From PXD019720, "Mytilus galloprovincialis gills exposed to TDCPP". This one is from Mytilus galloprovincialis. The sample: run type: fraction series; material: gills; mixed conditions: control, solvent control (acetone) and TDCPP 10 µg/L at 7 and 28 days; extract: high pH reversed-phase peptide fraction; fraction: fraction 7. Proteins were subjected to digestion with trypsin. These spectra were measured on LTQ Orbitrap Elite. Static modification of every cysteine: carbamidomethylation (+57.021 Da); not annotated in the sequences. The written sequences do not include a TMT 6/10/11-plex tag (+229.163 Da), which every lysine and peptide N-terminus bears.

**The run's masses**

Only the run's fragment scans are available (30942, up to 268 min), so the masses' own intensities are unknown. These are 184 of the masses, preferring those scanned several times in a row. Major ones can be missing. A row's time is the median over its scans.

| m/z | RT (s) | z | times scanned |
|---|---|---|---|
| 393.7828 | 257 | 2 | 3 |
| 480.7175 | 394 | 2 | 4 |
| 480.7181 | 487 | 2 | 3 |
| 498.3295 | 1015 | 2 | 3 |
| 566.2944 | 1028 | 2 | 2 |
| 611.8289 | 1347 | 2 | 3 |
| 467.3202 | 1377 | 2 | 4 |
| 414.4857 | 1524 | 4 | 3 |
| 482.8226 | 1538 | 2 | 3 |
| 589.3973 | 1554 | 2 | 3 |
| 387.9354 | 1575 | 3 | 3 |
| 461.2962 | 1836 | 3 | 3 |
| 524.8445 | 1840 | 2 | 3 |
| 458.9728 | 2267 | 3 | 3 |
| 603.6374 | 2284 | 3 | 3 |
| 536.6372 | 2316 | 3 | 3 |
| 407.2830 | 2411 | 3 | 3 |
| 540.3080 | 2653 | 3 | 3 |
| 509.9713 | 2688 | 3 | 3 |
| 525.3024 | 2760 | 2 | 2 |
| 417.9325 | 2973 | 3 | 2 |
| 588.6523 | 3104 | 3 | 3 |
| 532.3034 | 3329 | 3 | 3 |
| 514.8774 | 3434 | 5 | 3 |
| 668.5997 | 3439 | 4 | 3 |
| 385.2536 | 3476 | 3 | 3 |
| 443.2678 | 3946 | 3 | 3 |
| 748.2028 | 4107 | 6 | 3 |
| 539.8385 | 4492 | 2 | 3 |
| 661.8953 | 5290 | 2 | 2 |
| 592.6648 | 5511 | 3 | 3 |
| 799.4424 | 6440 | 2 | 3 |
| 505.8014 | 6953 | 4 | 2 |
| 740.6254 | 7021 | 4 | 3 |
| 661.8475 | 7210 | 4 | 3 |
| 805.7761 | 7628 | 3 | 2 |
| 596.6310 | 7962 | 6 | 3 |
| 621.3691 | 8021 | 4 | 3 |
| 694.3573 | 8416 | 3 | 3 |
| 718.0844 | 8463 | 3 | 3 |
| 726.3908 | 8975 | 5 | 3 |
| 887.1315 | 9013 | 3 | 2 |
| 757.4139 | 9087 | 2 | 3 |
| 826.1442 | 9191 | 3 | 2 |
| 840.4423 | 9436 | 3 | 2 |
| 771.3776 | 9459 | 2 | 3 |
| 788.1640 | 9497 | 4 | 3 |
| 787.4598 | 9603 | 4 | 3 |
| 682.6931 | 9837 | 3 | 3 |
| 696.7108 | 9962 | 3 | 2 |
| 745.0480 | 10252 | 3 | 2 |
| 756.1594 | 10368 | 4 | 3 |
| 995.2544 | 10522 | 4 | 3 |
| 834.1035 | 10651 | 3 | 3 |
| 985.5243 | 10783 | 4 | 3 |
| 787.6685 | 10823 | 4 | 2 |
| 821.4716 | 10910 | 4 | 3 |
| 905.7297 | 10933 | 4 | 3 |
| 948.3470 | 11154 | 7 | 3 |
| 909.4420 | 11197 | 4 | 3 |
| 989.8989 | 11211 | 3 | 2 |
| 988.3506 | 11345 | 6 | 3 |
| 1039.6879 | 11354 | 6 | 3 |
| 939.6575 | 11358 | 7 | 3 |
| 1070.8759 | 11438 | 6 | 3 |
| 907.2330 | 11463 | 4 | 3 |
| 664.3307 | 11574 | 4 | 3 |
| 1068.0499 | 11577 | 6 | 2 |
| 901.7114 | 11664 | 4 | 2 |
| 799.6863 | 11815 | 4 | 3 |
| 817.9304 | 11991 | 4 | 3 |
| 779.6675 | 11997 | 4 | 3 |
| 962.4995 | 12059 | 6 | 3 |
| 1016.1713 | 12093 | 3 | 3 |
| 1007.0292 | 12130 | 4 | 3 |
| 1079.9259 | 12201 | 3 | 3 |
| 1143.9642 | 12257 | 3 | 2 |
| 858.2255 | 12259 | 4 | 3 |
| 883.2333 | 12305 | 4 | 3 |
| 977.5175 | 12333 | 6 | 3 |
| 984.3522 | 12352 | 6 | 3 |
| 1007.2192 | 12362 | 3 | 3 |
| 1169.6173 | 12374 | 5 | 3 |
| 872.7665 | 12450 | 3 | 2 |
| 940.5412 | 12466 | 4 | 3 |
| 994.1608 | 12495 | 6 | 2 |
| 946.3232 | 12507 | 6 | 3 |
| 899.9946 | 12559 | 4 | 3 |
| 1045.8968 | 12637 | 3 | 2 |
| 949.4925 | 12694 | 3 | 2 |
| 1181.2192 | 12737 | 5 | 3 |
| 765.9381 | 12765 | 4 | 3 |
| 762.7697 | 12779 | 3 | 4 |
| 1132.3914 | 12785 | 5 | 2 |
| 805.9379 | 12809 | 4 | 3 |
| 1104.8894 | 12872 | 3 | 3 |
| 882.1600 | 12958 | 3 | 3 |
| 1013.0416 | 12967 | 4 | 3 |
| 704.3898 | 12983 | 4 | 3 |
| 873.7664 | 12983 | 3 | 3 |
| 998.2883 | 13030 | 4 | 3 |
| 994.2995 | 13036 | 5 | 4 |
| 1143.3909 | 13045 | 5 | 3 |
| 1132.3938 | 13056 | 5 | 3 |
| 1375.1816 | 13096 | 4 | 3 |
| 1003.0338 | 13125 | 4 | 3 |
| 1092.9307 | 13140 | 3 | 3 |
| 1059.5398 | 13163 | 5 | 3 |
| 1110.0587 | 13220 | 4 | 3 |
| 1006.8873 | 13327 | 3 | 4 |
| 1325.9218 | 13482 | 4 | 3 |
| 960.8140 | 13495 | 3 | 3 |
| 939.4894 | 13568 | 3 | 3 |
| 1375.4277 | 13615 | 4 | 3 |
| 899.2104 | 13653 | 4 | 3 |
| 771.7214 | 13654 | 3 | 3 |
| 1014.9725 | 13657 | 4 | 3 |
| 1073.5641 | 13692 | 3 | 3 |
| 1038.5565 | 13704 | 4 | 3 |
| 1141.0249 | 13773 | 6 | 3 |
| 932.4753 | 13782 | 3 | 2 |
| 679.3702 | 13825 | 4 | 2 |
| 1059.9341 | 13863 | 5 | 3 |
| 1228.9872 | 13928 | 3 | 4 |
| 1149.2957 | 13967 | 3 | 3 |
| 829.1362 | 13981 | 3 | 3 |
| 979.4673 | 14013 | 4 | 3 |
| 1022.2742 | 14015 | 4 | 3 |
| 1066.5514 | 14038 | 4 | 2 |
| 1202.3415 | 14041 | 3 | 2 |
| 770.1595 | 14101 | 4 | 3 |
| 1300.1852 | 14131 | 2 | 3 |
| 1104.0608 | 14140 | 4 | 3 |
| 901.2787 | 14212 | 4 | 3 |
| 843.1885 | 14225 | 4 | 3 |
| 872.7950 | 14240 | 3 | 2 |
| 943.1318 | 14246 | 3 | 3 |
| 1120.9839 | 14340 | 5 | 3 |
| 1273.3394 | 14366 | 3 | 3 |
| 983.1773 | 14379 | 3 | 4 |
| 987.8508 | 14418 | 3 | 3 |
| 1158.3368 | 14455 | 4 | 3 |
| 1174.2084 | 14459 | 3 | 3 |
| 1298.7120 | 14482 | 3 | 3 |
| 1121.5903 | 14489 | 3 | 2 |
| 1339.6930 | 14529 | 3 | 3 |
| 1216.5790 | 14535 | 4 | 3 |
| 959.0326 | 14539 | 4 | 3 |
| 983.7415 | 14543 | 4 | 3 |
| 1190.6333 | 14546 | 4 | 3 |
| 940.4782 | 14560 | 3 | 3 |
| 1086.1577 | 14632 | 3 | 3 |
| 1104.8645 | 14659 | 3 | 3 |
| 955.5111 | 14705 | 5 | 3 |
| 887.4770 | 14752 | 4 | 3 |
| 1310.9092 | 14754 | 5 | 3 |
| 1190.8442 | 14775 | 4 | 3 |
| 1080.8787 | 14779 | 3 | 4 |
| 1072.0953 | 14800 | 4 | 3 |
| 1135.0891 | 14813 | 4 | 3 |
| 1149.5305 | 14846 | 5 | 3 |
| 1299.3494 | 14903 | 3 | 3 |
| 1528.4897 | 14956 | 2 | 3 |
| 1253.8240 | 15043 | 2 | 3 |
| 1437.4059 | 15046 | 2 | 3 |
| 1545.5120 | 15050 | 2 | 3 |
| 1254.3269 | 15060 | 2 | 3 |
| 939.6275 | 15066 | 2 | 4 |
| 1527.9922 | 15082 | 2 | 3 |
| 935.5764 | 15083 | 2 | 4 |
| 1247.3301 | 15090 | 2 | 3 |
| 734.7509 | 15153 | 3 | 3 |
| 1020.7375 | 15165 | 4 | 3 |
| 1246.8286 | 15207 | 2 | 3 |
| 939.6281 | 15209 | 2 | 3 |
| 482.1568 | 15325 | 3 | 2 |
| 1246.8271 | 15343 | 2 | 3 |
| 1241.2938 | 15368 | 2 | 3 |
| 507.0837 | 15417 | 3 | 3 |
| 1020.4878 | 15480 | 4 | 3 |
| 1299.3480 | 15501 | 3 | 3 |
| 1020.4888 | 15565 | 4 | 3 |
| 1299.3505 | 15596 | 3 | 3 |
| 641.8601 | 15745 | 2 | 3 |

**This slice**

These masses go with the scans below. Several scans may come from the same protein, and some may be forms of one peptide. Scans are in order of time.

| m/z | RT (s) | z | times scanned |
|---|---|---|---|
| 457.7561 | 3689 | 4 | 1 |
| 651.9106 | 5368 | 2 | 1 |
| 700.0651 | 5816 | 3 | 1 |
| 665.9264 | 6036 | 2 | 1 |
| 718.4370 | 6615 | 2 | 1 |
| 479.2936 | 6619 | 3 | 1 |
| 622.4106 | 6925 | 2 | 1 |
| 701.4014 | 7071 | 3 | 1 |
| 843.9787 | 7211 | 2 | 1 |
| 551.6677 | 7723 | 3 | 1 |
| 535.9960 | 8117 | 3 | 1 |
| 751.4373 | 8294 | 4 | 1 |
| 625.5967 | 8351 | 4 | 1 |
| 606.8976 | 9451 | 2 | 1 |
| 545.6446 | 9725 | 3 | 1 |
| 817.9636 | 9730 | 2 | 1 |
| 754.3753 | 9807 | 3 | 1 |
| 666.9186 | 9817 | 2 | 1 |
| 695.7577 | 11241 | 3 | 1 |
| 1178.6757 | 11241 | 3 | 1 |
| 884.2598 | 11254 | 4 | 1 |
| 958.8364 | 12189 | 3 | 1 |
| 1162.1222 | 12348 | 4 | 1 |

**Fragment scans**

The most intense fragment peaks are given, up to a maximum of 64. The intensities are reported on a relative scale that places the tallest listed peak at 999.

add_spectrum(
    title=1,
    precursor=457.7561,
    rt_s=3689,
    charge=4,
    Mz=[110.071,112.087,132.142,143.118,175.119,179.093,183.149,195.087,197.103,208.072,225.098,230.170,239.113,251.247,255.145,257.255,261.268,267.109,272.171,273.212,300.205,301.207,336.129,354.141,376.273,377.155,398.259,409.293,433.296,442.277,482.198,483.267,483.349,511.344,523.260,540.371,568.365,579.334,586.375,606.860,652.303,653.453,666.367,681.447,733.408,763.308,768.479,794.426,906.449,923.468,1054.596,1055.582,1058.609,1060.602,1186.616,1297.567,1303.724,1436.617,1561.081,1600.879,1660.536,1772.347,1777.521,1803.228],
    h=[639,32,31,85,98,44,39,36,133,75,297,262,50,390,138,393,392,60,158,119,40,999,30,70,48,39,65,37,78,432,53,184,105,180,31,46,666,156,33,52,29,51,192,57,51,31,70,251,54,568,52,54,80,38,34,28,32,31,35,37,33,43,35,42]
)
Plausible peptides:
#1 APLGISHEQSHGLPR [0.99]
Protein: Uncharacterized protein (MGAL_10B054782, A0A8B6CF55)
Fragment ions: imm H (110.07); imm R-NH3 (112.09); y1 (175.12); internal HG (195.09); internal SH-CO (197.10); internal SH (225.10); cleaved tag (230.17); internal HE-CO (239.11); y2-NH3 (255.15); internal HE (267.11); y2 (272.17); a1 (273.21); b1 (301.21); internal SHE-H2O (336.13); internal SHE (354.14); b2 (398.26); y4 (442.28); internal SHEQ (482.20); a3 (483.35); b3 (511.34); a4 (540.37); b4 (568.37); y5 (579.33); a5 (653.45); y6 (666.37); b5 (681.45); b6 (768.48); y7 (794.43); y8-NH3 (906.45); y8 (923.47)

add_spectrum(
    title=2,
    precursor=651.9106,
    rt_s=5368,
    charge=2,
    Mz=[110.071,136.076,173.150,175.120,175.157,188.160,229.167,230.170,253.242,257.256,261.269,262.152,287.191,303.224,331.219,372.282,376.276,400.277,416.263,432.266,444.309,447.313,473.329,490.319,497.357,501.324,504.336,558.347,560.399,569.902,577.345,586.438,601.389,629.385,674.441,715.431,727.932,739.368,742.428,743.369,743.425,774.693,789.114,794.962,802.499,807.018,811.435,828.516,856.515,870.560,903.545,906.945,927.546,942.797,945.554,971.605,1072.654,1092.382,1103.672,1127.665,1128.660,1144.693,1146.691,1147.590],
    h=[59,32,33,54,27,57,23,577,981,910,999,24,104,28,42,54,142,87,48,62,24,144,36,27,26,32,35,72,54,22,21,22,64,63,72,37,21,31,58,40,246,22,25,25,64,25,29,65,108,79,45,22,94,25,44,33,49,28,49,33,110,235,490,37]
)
Plausible peptides:
#1 GLTGANIAK [0.99]
Protein: U4/U6.U5 tri-snRNP-associated protein 1 (MGAL_10B074429, A0A8B6HLF4)
Fragment ions: cleaved tag (230.17); b1 (287.19); a2 (372.28); y1 (376.28); b2 (400.28); y2 (447.31); a3 (473.33); b3 (501.32); b4 (558.35); y3 (560.40); a5 (601.39); b5 (629.39); y4 (674.44); a6 (715.43); b6 (743.43); y6 (802.50); a7 (828.52); b7 (856.52); y7 (903.55); b8 (927.55)

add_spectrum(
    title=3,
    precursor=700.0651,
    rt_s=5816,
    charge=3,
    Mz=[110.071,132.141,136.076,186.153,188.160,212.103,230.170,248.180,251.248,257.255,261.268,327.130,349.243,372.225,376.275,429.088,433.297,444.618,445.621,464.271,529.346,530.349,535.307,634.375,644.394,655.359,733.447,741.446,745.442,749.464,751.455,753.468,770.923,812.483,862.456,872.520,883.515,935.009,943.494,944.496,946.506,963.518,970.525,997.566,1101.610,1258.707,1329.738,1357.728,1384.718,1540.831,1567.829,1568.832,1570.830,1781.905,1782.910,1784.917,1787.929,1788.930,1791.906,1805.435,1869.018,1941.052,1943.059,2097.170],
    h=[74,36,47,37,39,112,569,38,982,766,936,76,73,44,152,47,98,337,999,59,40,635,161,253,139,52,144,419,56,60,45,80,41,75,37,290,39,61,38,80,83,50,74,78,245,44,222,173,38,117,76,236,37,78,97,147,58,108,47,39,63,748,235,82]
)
Plausible peptides:
#1 FSAVVRPDNAAPNPGK [0.99]
Protein: LsmAD domain-containing protein (MGAL_10B049031, A0A8B6FF92)
Fragment ions: cleaved tag (230.17); internal PDN (327.13); a1 (349.24); y1 (376.28); y2 (433.30); b2 (464.27); y3 (530.35); b3 (535.31); b4 (634.38); y4 (644.39); b5 (733.45); y5 (741.45); y6 (812.48); b6-NH3 (872.52); y7 (883.52); y8 (997.57); b13 (1568.83)

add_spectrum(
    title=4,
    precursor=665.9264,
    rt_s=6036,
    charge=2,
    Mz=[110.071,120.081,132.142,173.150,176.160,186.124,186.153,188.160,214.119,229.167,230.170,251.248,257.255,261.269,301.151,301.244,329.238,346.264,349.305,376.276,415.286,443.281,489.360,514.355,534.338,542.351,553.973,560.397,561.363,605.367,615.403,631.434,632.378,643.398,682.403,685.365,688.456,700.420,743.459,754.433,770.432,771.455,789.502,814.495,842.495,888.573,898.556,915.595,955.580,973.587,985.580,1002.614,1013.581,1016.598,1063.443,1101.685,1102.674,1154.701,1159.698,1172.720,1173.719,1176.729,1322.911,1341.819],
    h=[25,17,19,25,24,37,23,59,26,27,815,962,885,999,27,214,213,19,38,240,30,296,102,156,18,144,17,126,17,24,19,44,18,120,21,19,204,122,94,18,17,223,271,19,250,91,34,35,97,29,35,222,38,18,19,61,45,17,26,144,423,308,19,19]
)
Plausible peptides:
#1 VNVTGAALK [0.99]
Protein: Fascin (MGAL_10B027908, A0A8B6FU64)
Fragment ions: cleaved tag (230.17); internal TGAA (301.15); a1 (301.24); b1 (329.24); y1 (376.28); a2 (415.29); b2 (443.28); y2 (489.36); a3 (514.36); b3 (542.35); y3 (560.40); a4 (615.40); y4 (631.43); b4 (643.40); b5-H2O (682.40); y5 (688.46); b5 (700.42); a6 (743.46); b6-NH3 (754.43); b6 (771.46); y6 (789.50); a7 (814.50); b7 (842.50); y7 (888.57); b8 (955.58); y8-NH3 (985.58); y8 (1002.61)

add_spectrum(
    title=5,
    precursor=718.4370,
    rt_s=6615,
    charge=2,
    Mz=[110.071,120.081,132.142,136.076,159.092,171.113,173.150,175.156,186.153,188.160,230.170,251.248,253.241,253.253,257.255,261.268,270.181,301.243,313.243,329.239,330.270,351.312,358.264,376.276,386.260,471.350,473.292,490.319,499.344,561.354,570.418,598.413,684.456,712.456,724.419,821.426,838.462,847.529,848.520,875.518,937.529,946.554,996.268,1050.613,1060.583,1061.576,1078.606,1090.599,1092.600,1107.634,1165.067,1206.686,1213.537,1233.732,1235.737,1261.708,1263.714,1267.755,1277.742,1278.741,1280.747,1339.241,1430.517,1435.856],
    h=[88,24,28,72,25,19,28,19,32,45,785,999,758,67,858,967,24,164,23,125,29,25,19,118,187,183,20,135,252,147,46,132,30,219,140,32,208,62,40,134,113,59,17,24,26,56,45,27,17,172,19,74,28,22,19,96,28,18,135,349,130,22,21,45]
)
Plausible peptides:
#1 VGLVNYANK [0.99]
Protein: Fascin (MGAL_10B027908, A0A8B6FU64)
Fragment ions: imm Y (136.08); cleaved tag (230.17); internal GLV (270.18); a1 (301.24); b1 (329.24); a2 (358.26); y1 (376.28); b2 (386.26); a3 (471.35); y2-NH3 (473.29); y2 (490.32); b3 (499.34); y3 (561.35); a4 (570.42); b4 (598.41); a5 (684.46); b5 (712.46); y4 (724.42); y5 (838.46); a6 (847.53); b6 (875.52); y6 (937.53); b7 (946.55); y7 (1050.61); y8-NH3 (1090.60); y8 (1107.63)

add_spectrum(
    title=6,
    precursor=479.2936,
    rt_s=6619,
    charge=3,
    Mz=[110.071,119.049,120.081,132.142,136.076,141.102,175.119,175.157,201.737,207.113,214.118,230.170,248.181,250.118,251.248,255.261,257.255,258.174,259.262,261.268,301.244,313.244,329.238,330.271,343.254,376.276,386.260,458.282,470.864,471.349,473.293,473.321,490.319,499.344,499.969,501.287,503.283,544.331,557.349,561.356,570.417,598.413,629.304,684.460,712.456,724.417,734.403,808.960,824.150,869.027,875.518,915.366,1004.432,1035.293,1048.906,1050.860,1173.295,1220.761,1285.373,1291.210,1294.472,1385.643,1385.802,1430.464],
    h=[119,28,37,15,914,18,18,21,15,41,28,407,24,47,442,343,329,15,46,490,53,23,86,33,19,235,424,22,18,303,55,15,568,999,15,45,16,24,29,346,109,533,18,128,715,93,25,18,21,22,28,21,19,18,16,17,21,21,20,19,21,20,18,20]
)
Same neutral mass as scan 5, at another charge and at about the same time. The peaks in common include that scan's b3, b4, b5, b6, y1, y2, y3 and y4.
Plausible peptides:
#1 VGLVNYANK [0.99]
Protein: Fascin (MGAL_10B027908, A0A8B6FU64)
Fragment ions: imm Y (136.08); internal VN (214.12); cleaved tag (230.17); a1 (301.24); b1 (329.24); y1 (376.28); b2 (386.26); a3 (471.35); parent-H2O^3+ (473.29); y2 (490.32); b3 (499.34); y3-NH3 (544.33); y3 (561.36); a4 (570.42); b4 (598.41); a5 (684.46); b5 (712.46); y4 (724.42); b6 (875.52)

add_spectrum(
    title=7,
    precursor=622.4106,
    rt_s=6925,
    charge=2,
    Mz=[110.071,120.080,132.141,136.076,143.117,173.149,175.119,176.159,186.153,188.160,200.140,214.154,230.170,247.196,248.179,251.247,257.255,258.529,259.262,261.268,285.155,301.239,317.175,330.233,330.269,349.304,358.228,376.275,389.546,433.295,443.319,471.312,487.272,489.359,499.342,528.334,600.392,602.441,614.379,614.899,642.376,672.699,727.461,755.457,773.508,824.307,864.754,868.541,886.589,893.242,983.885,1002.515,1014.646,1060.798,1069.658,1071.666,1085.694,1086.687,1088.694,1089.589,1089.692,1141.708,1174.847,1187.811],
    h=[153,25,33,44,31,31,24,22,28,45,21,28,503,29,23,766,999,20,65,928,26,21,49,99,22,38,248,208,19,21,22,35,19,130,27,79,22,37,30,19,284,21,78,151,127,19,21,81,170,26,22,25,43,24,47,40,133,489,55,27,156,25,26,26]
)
Plausible peptides:
#1 QLGNILK [0.99]
Protein: Exportin-1 (MGAL_10B000460, A0A8B6D588)
Fragment ions: cleaved tag (230.17); internal LGN (285.16); a1 (330.23); b1 (358.23); y1 (376.28); a2 (443.32); b2 (471.31); y2 (489.36); b3 (528.33); y3 (602.44); a4 (614.38); b4 (642.38); a5 (727.46); b5 (755.46); y5 (773.51); b6 (868.54); y6 (886.59)

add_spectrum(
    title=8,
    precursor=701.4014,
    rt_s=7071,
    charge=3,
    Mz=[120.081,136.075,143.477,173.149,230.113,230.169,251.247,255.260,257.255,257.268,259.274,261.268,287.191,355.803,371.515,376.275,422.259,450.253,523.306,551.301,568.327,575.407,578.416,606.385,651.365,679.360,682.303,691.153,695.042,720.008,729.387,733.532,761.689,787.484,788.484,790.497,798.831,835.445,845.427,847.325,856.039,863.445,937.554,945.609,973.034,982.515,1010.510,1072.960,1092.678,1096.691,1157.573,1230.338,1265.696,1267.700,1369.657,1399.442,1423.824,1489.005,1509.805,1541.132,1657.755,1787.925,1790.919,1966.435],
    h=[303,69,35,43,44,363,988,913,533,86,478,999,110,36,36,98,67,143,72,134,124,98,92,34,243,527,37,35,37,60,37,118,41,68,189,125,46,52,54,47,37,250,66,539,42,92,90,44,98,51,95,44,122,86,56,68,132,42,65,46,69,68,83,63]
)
Plausible peptides:
#1 GYTQPSFFPDKK [0.99]
Protein: Uncharacterized protein (MGAL_10B054782, A0A8B6CF55)
Fragment ions: imm F (120.08); imm Y (136.08); cleaved tag (230.17); b1 (287.19); y1 (376.28); a2 (422.26); b2 (450.25); a3 (523.31); b3 (551.30); a4 (651.37); b4 (679.36); y2 (733.53); a6 (835.45); b6-H2O (845.43); b6 (863.45); y4 (945.61); a7 (982.52); b7 (1010.51); y5 (1092.68); b8 (1157.57); b10 (1369.66); y8 (1423.82)

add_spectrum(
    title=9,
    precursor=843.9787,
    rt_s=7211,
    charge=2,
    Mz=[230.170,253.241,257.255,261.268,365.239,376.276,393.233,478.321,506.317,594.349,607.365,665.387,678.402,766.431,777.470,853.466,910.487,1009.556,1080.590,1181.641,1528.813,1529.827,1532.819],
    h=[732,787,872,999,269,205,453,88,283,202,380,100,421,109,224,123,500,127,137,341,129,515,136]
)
Plausible peptides:
#1 YLTAVGSTASMK [0.99]
Protein: Fascin (MGAL_10B027908, A0A8B6FU64)
Fragment ions: cleaved tag (230.17); a1 (365.24); y1 (376.28); b1 (393.23); a2 (478.32); b2 (506.32); y3 (594.35); b3 (607.37); y4 (665.39); b4 (678.40); y5 (766.43); b5 (777.47); y6 (853.47); y7 (910.49); y8 (1009.56); y9 (1080.59); y10 (1181.64)

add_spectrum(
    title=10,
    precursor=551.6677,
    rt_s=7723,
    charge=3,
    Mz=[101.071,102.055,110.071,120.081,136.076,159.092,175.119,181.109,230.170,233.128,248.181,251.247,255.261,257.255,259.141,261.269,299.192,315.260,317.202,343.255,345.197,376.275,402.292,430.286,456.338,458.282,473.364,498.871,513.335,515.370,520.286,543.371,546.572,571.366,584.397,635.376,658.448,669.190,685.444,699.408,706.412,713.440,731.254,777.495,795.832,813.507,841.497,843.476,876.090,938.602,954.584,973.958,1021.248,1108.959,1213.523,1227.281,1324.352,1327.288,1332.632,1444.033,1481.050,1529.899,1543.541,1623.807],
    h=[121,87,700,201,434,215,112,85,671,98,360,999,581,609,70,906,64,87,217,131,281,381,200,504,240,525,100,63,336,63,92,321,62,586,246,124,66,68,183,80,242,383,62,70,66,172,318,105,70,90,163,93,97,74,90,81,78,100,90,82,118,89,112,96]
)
Plausible peptides:
#1 LLQEQLWHK [0.99]
Protein: Dehydrogenase/reductase SDR family member X (MGAL_10B090681, A0A8B6HD86)
Fragment ions: imm Q (101.07); imm E (102.06); imm H (110.07); imm W (159.09); cleaved tag (230.17); a1 (315.26); b1 (343.26); y1 (376.28); b2 (456.34); y2 (513.34); b3 (584.40); a4 (685.44); y3 (699.41); b4 (713.44); a5 (813.51); b5 (841.50); b6 (954.58)
Probably mixed in: DLLPYGFAIHHAGMAK, charge 4, m/z 550.56; its peaks: b2 (458.28); b3 (571.37); y4 (635.38); y5 (706.41); y6 (843.48)

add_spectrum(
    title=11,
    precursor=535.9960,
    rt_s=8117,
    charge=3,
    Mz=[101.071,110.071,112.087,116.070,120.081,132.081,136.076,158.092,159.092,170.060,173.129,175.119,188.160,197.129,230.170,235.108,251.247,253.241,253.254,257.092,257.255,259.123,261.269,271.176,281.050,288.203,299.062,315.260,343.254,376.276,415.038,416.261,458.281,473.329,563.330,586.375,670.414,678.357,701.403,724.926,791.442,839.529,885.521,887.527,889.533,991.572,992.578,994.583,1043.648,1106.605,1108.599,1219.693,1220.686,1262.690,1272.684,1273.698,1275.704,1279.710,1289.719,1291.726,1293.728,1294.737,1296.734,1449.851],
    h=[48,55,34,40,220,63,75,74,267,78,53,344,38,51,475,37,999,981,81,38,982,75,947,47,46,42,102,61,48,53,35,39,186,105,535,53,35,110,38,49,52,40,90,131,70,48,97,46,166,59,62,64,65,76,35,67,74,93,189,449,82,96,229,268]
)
Plausible peptides:
#1 IDKLDFQLR [0.99]
Protein: Uncharacterized protein (MGAL_10B048308, A0A8B6EZ72)
Fragment ions: imm Q (101.07); imm R-NH3 (112.09); imm F (120.08); y1-NH3 (158.09); y1 (175.12); cleaved tag (230.17); y2-NH3 (271.18); y2 (288.20); a1 (315.26); b1 (343.25); y3 (416.26); b2 (458.28); y4 (563.33); y5 (678.36); y6 (791.44); b5 (1043.65)

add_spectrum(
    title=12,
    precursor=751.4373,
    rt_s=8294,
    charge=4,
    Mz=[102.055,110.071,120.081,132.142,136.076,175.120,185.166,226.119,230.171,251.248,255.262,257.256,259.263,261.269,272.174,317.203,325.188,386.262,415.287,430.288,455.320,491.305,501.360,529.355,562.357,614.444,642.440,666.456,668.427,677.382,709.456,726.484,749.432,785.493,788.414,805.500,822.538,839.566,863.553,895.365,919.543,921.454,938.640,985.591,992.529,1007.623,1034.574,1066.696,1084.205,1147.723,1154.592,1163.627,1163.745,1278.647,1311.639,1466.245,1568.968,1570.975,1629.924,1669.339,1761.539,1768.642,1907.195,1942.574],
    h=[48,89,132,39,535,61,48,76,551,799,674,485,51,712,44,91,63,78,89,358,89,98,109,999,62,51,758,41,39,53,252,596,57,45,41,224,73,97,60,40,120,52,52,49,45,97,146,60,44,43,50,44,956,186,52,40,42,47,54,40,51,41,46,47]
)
Plausible peptides:
#1 SLVIYNDEDFGKPQVIPKPR [0.99]
Protein: Translin-associated factor X-interacting protein 1 N-terminal domain-containing protein (MGAL_10B065415, A0A8B6CKC8)
Fragment ions: imm E (102.06); imm F (120.08); imm Y (136.08); y1 (175.12); internal PQ (226.12); cleaved tag (230.17); y2 (272.17); b1 (317.20); internal PQV (325.19); internal GK (415.29); b2 (430.29); internal KP (455.32); a3 (501.36); b3 (529.36); internal FGK (562.36); a4 (614.44); b4 (642.44); internal DFGK (677.38); y4-NH3 (709.46); y4 (726.48); b5 (805.50); y5-NH3 (822.54); y5 (839.57); b6 (919.54); y6 (938.64); b7 (1034.57); y7 (1066.70); b8 (1163.63); y8 (1163.75); b9 (1278.65)

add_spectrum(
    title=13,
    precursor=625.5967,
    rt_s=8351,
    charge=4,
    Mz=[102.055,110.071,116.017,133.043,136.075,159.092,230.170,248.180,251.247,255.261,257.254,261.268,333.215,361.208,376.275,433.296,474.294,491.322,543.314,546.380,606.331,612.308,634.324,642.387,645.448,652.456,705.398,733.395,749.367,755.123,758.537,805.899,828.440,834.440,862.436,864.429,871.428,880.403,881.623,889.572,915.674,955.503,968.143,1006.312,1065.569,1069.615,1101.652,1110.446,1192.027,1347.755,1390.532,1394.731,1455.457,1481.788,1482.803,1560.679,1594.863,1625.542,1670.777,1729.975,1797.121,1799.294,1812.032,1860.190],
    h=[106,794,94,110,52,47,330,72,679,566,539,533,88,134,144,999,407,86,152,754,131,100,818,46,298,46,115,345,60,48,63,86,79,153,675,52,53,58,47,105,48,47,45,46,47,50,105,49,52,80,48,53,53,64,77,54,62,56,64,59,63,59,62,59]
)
Plausible peptides:
#1 MLCVEHSGVRPDMLVLGK [0.99]
Protein: Ornithine aminotransferase (MGAL_10B065576, A0A8B6GMH2)
Fragment ions: imm E (102.06); imm H (110.07); imm C(cam) (133.04); cleaved tag (230.17); a1 (333.22); b1 (361.21); y1 (376.28); y2 (433.30); b2 (474.29); y3 (546.38); a3 (606.33); b3 (634.32); y4 (645.45); a4 (705.40); b4 (733.40); y5 (758.54); b12^2+ (805.90); a5 (834.44); b5 (862.44); b13^2+ (871.43); y6 (889.57); y8 (1101.65)

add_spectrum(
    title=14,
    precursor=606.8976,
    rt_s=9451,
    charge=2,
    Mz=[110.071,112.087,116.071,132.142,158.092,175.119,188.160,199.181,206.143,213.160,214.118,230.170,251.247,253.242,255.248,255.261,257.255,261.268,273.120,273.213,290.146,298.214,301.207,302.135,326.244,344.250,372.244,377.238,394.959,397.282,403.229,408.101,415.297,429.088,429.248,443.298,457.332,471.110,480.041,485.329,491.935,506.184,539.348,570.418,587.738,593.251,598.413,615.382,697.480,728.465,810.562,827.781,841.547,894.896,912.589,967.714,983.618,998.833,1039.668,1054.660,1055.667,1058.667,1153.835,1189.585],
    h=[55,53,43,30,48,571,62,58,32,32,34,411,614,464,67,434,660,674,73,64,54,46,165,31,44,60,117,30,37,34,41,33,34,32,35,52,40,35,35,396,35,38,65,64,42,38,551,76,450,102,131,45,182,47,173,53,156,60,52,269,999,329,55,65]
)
Plausible peptides:
#1 AALIVLIDR [0.99]
Protein: RNA helicase (MGAL_10B000515, A0A8B6E1R9)
Fragment ions: imm R-NH3 (112.09); y1-NH3 (158.09); y1 (175.12); cleaved tag (230.17); y2-NH3 (273.12); a1 (273.21); y2 (290.15); internal ALI (298.21); b1 (301.21); internal LIV (326.24); a2 (344.25); b2 (372.24); internal ALIV (397.28); y3 (403.23); a3 (457.33); b3 (485.33); a4 (570.42); b4 (598.41); y5 (615.38); b5 (697.48); y6 (728.47); b6 (810.56); y7 (841.55); y8 (912.59)

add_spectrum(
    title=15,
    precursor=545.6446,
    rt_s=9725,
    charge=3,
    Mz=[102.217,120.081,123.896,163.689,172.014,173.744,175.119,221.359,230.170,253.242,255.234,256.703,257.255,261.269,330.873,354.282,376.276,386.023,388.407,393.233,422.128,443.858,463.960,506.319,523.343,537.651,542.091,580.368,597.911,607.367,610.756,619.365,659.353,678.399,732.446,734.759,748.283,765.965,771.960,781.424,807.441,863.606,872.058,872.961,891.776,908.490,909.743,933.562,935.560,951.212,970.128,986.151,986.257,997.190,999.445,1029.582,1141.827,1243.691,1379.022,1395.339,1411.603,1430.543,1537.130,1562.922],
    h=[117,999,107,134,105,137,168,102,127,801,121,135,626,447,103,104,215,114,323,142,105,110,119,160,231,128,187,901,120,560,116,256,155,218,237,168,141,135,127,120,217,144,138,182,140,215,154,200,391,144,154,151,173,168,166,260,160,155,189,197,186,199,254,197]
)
Plausible peptides:
#1 YLTAETFGFK [0.99]
Protein: Fascin (MGAL_10B027908, A0A8B6FU64)
Fragment ions: imm F (120.08); cleaved tag (230.17); y1 (376.28); b1 (393.23); b2 (506.32); y2 (523.34); y3 (580.37); b3 (607.37); b4 (678.40); b5 (807.44); b6 (908.49)

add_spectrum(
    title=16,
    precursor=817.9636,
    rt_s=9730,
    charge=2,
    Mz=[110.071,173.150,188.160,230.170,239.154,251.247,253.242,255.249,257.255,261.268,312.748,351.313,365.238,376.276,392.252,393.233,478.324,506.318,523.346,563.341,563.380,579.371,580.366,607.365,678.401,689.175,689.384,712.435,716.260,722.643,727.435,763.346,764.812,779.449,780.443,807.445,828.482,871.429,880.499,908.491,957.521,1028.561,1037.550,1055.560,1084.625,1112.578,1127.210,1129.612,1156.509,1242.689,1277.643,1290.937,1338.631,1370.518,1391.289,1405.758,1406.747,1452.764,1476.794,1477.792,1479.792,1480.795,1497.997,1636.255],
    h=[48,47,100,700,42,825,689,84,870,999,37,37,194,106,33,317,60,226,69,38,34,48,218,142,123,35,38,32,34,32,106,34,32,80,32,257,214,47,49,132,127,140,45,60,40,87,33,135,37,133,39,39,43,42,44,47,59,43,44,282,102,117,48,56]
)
The same neutral mass as scan 15, in a different charge state and at about the same time. Shared peaks include that scan's b2, b3, b4, b5, b6, y1, y2 and y3.
Plausible peptides:
#1 YLTAETFGFK [0.99]
Protein: Fascin (MGAL_10B027908, A0A8B6FU64)
Fragment ions: cleaved tag (230.17); a1 (365.24); y1 (376.28); b1 (393.23); a2 (478.32); b2 (506.32); y2 (523.35); y3-NH3 (563.34); a3 (579.37); y3 (580.37); b3 (607.37); b4 (678.40); y4 (727.44); a5 (779.45); b5 (807.45); y5 (828.48); a6 (880.50); b6 (908.49); y6 (957.52); y7 (1028.56); b7-H2O (1037.55); b7 (1055.56); b8 (1112.58); y8 (1129.61); y9 (1242.69)

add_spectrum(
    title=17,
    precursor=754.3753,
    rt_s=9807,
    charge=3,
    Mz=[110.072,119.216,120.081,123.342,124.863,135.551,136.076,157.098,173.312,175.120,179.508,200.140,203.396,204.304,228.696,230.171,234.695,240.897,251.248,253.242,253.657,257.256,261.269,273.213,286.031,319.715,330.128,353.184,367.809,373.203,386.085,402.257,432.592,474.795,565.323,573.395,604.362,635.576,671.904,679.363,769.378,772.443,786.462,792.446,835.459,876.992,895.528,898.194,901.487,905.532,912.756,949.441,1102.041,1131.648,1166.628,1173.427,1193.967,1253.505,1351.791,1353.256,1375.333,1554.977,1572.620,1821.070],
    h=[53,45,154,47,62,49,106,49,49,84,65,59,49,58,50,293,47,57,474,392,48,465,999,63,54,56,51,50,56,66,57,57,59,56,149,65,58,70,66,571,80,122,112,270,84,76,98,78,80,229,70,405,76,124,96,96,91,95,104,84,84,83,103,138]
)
Plausible peptides:
#1 ATYNIIFMEPSPEGGSYR [0.90]
Protein: Fascin (MGAL_10B027908, A0A8B6FU64)
Fragment ions: imm F (120.08); imm Y (136.08); y1 (175.12); cleaved tag (230.17); a1 (273.21); b2 (402.26); b3 (565.32); b4 (679.36); b5 (792.45); b6 (905.53); y9 (949.44)

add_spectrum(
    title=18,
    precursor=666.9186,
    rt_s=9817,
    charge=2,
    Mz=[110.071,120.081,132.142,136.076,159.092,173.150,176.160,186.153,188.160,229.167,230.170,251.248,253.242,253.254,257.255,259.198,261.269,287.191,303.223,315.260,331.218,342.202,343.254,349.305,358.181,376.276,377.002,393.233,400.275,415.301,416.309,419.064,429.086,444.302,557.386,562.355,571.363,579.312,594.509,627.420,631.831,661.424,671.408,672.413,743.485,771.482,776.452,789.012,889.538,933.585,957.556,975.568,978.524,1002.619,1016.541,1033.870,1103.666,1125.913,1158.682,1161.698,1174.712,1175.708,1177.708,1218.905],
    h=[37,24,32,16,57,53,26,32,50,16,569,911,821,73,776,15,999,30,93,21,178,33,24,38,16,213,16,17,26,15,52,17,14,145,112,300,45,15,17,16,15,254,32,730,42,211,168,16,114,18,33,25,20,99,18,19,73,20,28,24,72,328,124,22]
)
Plausible peptides:
#1 TLLDVWK [0.99]
Protein: Rho GTPase-activating protein 12/27 (MGAL_10B060470, A0A8B6E9F3)
Fragment ions: imm W (159.09); cleaved tag (230.17); a1 (303.22); b1 (331.22); internal LLD (342.20); y1 (376.28); a2 (416.31); b2 (444.30); b3 (557.39); y2 (562.36); y3 (661.42); b4 (672.41); a5 (743.49); b5 (771.48); y4 (776.45); y5 (889.54); b6 (957.56); y6 (1002.62)

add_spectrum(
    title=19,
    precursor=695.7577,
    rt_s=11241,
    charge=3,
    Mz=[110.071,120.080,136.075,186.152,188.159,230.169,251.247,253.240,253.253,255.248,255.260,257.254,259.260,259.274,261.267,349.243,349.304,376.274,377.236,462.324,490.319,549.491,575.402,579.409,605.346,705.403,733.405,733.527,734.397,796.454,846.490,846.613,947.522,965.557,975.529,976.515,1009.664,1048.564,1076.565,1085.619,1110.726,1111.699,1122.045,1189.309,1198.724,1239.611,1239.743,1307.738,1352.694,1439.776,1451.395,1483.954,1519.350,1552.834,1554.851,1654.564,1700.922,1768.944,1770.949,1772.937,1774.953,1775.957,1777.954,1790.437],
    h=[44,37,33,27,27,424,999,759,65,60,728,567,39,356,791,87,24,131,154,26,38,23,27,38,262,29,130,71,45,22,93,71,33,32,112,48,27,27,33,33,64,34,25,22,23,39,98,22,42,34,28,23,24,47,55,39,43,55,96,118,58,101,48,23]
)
Plausible peptides:
#1 FLDQLETYLKK [0.99]
Protein: Translin-associated factor X-interacting protein 1 N-terminal domain-containing protein (MGAL_10B065415, A0A8B6CKC8)
Fragment ions: imm F (120.08); imm Y (136.08); cleaved tag (230.17); a1 (349.24); y1 (376.27); b1 (377.24); a2 (462.32); b2 (490.32); b3 (605.35); b4 (733.41); y2 (733.53); b5 (846.49); y3 (846.61); b6 (975.53); y4 (1009.66); b7 (1076.57); y5 (1110.73)

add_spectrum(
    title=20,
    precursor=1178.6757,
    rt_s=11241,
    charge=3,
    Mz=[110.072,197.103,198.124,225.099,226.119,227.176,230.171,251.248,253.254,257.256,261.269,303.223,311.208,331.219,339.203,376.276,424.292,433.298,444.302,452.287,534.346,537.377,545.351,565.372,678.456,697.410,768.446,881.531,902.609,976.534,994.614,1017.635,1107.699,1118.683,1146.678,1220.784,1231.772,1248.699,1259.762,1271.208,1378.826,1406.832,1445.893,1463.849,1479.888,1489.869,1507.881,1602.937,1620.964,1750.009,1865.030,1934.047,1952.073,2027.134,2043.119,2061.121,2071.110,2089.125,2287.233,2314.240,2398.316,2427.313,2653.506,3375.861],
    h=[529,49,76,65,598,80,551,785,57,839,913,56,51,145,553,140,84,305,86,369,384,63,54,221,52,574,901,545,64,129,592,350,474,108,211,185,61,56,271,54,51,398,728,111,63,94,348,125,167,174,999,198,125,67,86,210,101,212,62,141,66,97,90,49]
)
Plausible peptides:
#1 TITKDELFTIEDSHPQIILIAYTGK [0.99]
Protein: Fascin (MGAL_10B027908, A0A8B6FU64)
Fragment ions: imm H (110.07); internal SH-CO (197.10); internal PQ-CO (198.12); internal SH (225.10); internal PQ (226.12); internal II (227.18); cleaved tag (230.17); a1 (303.22); b1 (331.22); internal PQI (339.20); y1 (376.28); y2 (433.30); b2 (444.30); internal PQII (452.29); y3 (534.35); b3 (545.35); internal PQIIL (565.37); internal PQIILI (678.46); y4 (697.41); y5 (768.45); y6 (881.53); b4 (902.61); b13^2+ (976.53); y7 (994.61); b5 (1017.64); y8 (1107.70); a6 (1118.68); b6 (1146.68); y9 (1220.78); a7 (1231.77); b7 (1259.76); b8 (1406.83); y11 (1445.89); a9 (1479.89); b9-H2O (1489.87); b9 (1507.88); b10 (1620.96); b11 (1750.01); b12 (1865.03); b13-H2O (1934.05); b13 (1952.07); y16 (2027.13); a14 (2061.12); b14-H2O (2071.11); b14 (2089.13); b16 (2314.24); b17 (2427.31); b19 (2653.51)

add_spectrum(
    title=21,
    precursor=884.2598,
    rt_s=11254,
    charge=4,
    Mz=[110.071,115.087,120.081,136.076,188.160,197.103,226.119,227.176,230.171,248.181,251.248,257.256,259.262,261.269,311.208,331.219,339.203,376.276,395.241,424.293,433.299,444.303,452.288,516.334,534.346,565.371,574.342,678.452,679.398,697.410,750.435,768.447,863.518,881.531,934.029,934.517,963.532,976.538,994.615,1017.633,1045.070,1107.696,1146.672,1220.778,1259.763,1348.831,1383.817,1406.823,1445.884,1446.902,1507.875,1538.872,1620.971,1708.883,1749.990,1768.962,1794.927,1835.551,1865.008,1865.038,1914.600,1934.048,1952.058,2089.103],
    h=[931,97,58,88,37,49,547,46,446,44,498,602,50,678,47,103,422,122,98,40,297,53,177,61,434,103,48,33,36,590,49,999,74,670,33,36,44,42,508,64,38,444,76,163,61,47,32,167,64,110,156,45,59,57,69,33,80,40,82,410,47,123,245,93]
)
Same neutral mass as scan 20, at another charge and at about the same time. The peaks in common include scan 20's y3, y4, y5, y6, y7, y8, y9 and y11.
Plausible peptides:
#1 TITKDELFTIEDSHPQIILIAYTGK [0.99]
Protein: Fascin (MGAL_10B027908, A0A8B6FU64)
Fragment ions: imm H (110.07); imm F (120.08); imm Y (136.08); internal PQ (226.12); internal II (227.18); cleaved tag (230.17); b1 (331.22); internal PQI (339.20); y1 (376.28); y2 (433.30); b2 (444.30); internal PQII (452.29); y3-H2O (516.33); y3 (534.35); internal PQIIL (565.37); internal TKD (574.34); internal PQIILI (678.45); y4-H2O (679.40); y4 (697.41); y5-H2O (750.44); y5 (768.45); y6-H2O (863.52); y6 (881.53); b13^2+ (976.54); y7 (994.62); b5 (1017.63); b14^2+ (1045.07); y8 (1107.70); b6 (1146.67); y9 (1220.78); b7 (1259.76); y10 (1348.83); b8 (1406.82); y11 (1445.88); b9 (1507.88); b10 (1620.97); b11 (1749.99); b12 (1865.04); b13-H2O (1934.05); b13 (1952.06); b14 (2089.10)

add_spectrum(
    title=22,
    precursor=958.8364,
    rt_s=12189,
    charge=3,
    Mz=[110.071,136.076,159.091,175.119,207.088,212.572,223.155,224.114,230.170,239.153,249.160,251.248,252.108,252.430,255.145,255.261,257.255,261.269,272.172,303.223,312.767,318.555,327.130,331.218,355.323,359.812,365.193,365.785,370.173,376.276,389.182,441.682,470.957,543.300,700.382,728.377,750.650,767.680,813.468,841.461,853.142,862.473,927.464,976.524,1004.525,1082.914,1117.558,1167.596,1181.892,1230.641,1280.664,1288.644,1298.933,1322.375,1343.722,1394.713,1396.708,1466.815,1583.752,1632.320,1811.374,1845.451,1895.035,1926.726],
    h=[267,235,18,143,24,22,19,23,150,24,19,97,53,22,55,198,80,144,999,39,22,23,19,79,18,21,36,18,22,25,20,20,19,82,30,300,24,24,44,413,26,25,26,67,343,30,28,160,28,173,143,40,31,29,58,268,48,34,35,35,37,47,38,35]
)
Plausible peptides:
#1 TPDGQLYYINHILQTTTWIDPR [0.99]
Protein: Transcriptional coactivator YAP1 (MGAL_10B024445, A0A8B6CGI9)
Fragment ions: imm H (110.07); imm Y (136.08); imm W (159.09); y1 (175.12); internal NH-CO (224.11); cleaved tag (230.17); internal NH (252.11); y2-NH3 (255.15); y2 (272.17); a1 (303.22); b1 (331.22); internal INH (365.19); y3-NH3 (370.17); internal TTW (389.18); b3 (543.30); a5 (700.38); b5 (728.38); a6 (813.47); b6 (841.46); a7 (976.52); b7 (1004.53); y9 (1117.56); b8 (1167.60); y10 (1230.64); b9 (1280.66); y11 (1343.72); b10 (1394.71)

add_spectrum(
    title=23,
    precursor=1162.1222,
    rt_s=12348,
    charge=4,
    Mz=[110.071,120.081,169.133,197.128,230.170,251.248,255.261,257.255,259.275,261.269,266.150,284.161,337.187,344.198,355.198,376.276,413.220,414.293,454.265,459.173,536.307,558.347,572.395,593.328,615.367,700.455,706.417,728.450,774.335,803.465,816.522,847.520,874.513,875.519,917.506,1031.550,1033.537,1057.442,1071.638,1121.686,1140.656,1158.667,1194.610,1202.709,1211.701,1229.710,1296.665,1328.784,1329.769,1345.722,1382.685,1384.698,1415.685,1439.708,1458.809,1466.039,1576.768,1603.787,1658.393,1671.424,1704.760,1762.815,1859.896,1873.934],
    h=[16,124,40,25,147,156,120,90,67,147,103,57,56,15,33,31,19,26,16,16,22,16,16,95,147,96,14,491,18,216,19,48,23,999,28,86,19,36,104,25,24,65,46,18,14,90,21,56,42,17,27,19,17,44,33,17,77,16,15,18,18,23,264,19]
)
Plausible peptides:
#1 ALSGGIFPVSAVLADDEVMLTIKPGEHGSTYGGNPLGCK [0.99]
Protein: Ornithine aminotransferase (MGAL_10B065576, A0A8B6GMH2)
Fragment ions: imm H (110.07); imm F (120.08); internal PV-CO (169.13); internal PV (197.13); cleaved tag (230.17); internal PVS-H2O (266.15); internal PVS (284.16); internal FPV (344.20); internal PVSA (355.20); y1 (376.28); b2 (414.29); internal PVSAV (454.27); internal DDEV (459.17); y2 (536.31); b4 (558.35); internal TIK (572.40); y3 (593.33); b5 (615.37); a6 (700.46); y4 (706.42); b6 (728.45); y5 (803.47); a7 (847.52); b7 (875.52); y6 (917.51); y8 (1031.55); b9 (1071.64); b10-H2O (1140.66); b10 (1158.67); y9 (1194.61); b11-H2O (1211.70); b11 (1229.71); b12 (1328.78); y11 (1382.69); y12 (1439.71); y13 (1576.77); y15 (1762.82); y16 (1859.90)

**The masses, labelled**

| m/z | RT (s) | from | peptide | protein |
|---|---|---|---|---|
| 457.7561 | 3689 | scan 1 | APLGISHEQSHGLPR | Uncharacterized protein (A0A8B6CF55) |
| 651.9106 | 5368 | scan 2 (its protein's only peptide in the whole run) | GLTGANIAK | U4/U6.U5 tri-snRNP-associated protein 1 (A0A8B6HLF4) (rests on one peptide) |
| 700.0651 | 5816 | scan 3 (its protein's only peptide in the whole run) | FSAVVRPDNAAPNPGK | LsmAD domain-containing protein (A0A8B6FF92) (rests on one peptide) |
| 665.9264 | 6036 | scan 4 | VNVTGAALK | Fascin (A0A8B6FU64) |
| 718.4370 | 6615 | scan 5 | VGLVNYANK | Fascin (A0A8B6FU64) |
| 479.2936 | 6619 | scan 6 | VGLVNYANK | Fascin (A0A8B6FU64) |
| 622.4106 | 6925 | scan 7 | QLGNILK | Exportin-1 (A0A8B6D588) |
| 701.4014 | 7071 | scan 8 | GYTQPSFFPDKK | Uncharacterized protein (A0A8B6CF55) |
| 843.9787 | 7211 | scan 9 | YLTAVGSTASMK | Fascin (A0A8B6FU64) |
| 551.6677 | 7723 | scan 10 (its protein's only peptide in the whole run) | LLQEQLWHK | Dehydrogenase/reductase SDR family member X (A0A8B6HD86) (rests on one peptide) |
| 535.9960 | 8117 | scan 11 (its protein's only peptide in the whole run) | IDKLDFQLR | Uncharacterized protein (A0A8B6EZ72) (rests on one peptide) |
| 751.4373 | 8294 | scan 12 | SLVIYNDEDFGKPQVIPKPR | Translin-associated factor X-interacting protein 1 N-terminal domain-containing protein (A0A8B6CKC8) |
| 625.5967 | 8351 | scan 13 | MLCVEHSGVRPDMLVLGK | Ornithine aminotransferase (A0A8B6GMH2) |
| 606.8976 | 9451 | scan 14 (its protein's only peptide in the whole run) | AALIVLIDR | RNA helicase (A0A8B6E1R9) (rests on one peptide) |
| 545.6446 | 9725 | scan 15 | YLTAETFGFK | Fascin (A0A8B6FU64) |
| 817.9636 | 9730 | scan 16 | YLTAETFGFK | Fascin (A0A8B6FU64) |
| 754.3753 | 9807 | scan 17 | ATYNIIFMEPSPEGGSYR | Fascin (A0A8B6FU64) |
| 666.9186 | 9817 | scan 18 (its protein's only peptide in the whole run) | TLLDVWK | Rho GTPase-activating protein 12/27 (A0A8B6E9F3) (rests on one peptide) |
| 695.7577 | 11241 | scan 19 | FLDQLETYLKK | Translin-associated factor X-interacting protein 1 N-terminal domain-containing protein (A0A8B6CKC8) |
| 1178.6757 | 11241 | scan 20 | TITKDELFTIEDSHPQIILIAYTGK | Fascin (A0A8B6FU64) |
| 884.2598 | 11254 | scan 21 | TITKDELFTIEDSHPQIILIAYTGK | Fascin (A0A8B6FU64) |
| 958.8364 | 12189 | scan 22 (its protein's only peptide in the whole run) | TPDGQLYYINHILQTTTWIDPR | Transcriptional coactivator YAP1 (A0A8B6CGI9) (rests on one peptide) |
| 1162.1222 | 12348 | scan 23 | ALSGGIFPVSAVLADDEVMLTIKPGEHGSTYGGNPLGCK | Ornithine aminotransferase (A0A8B6GMH2) |

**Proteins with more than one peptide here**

- Scans 1 and 8: 2 peptides of Uncharacterized protein (MGAL_10B054782, A0A8B6CF55). These scans cover residues 89-103 and 162-173 of its 717 residues.
- Scans 4, 5, 6, 9, 15, 16, 17, 20 and 21: 6 peptides of Fascin (MGAL_10B027908, A0A8B6FU64). These scans cover residues 17-44, 234-245, 250-274 and 415-432 of its 502 residues.
- Scans 12 and 19: 2 peptides of Translin-associated factor X-interacting protein 1 N-terminal domain-containing protein (MGAL_10B065415, A0A8B6CKC8). These scans cover residues 84-114 of its 386 residues.
- Scans 13 and 23: 2 peptides of Ornithine aminotransferase (MGAL_10B065576, A0A8B6GMH2). These scans cover residues 269-325 of its 432 residues.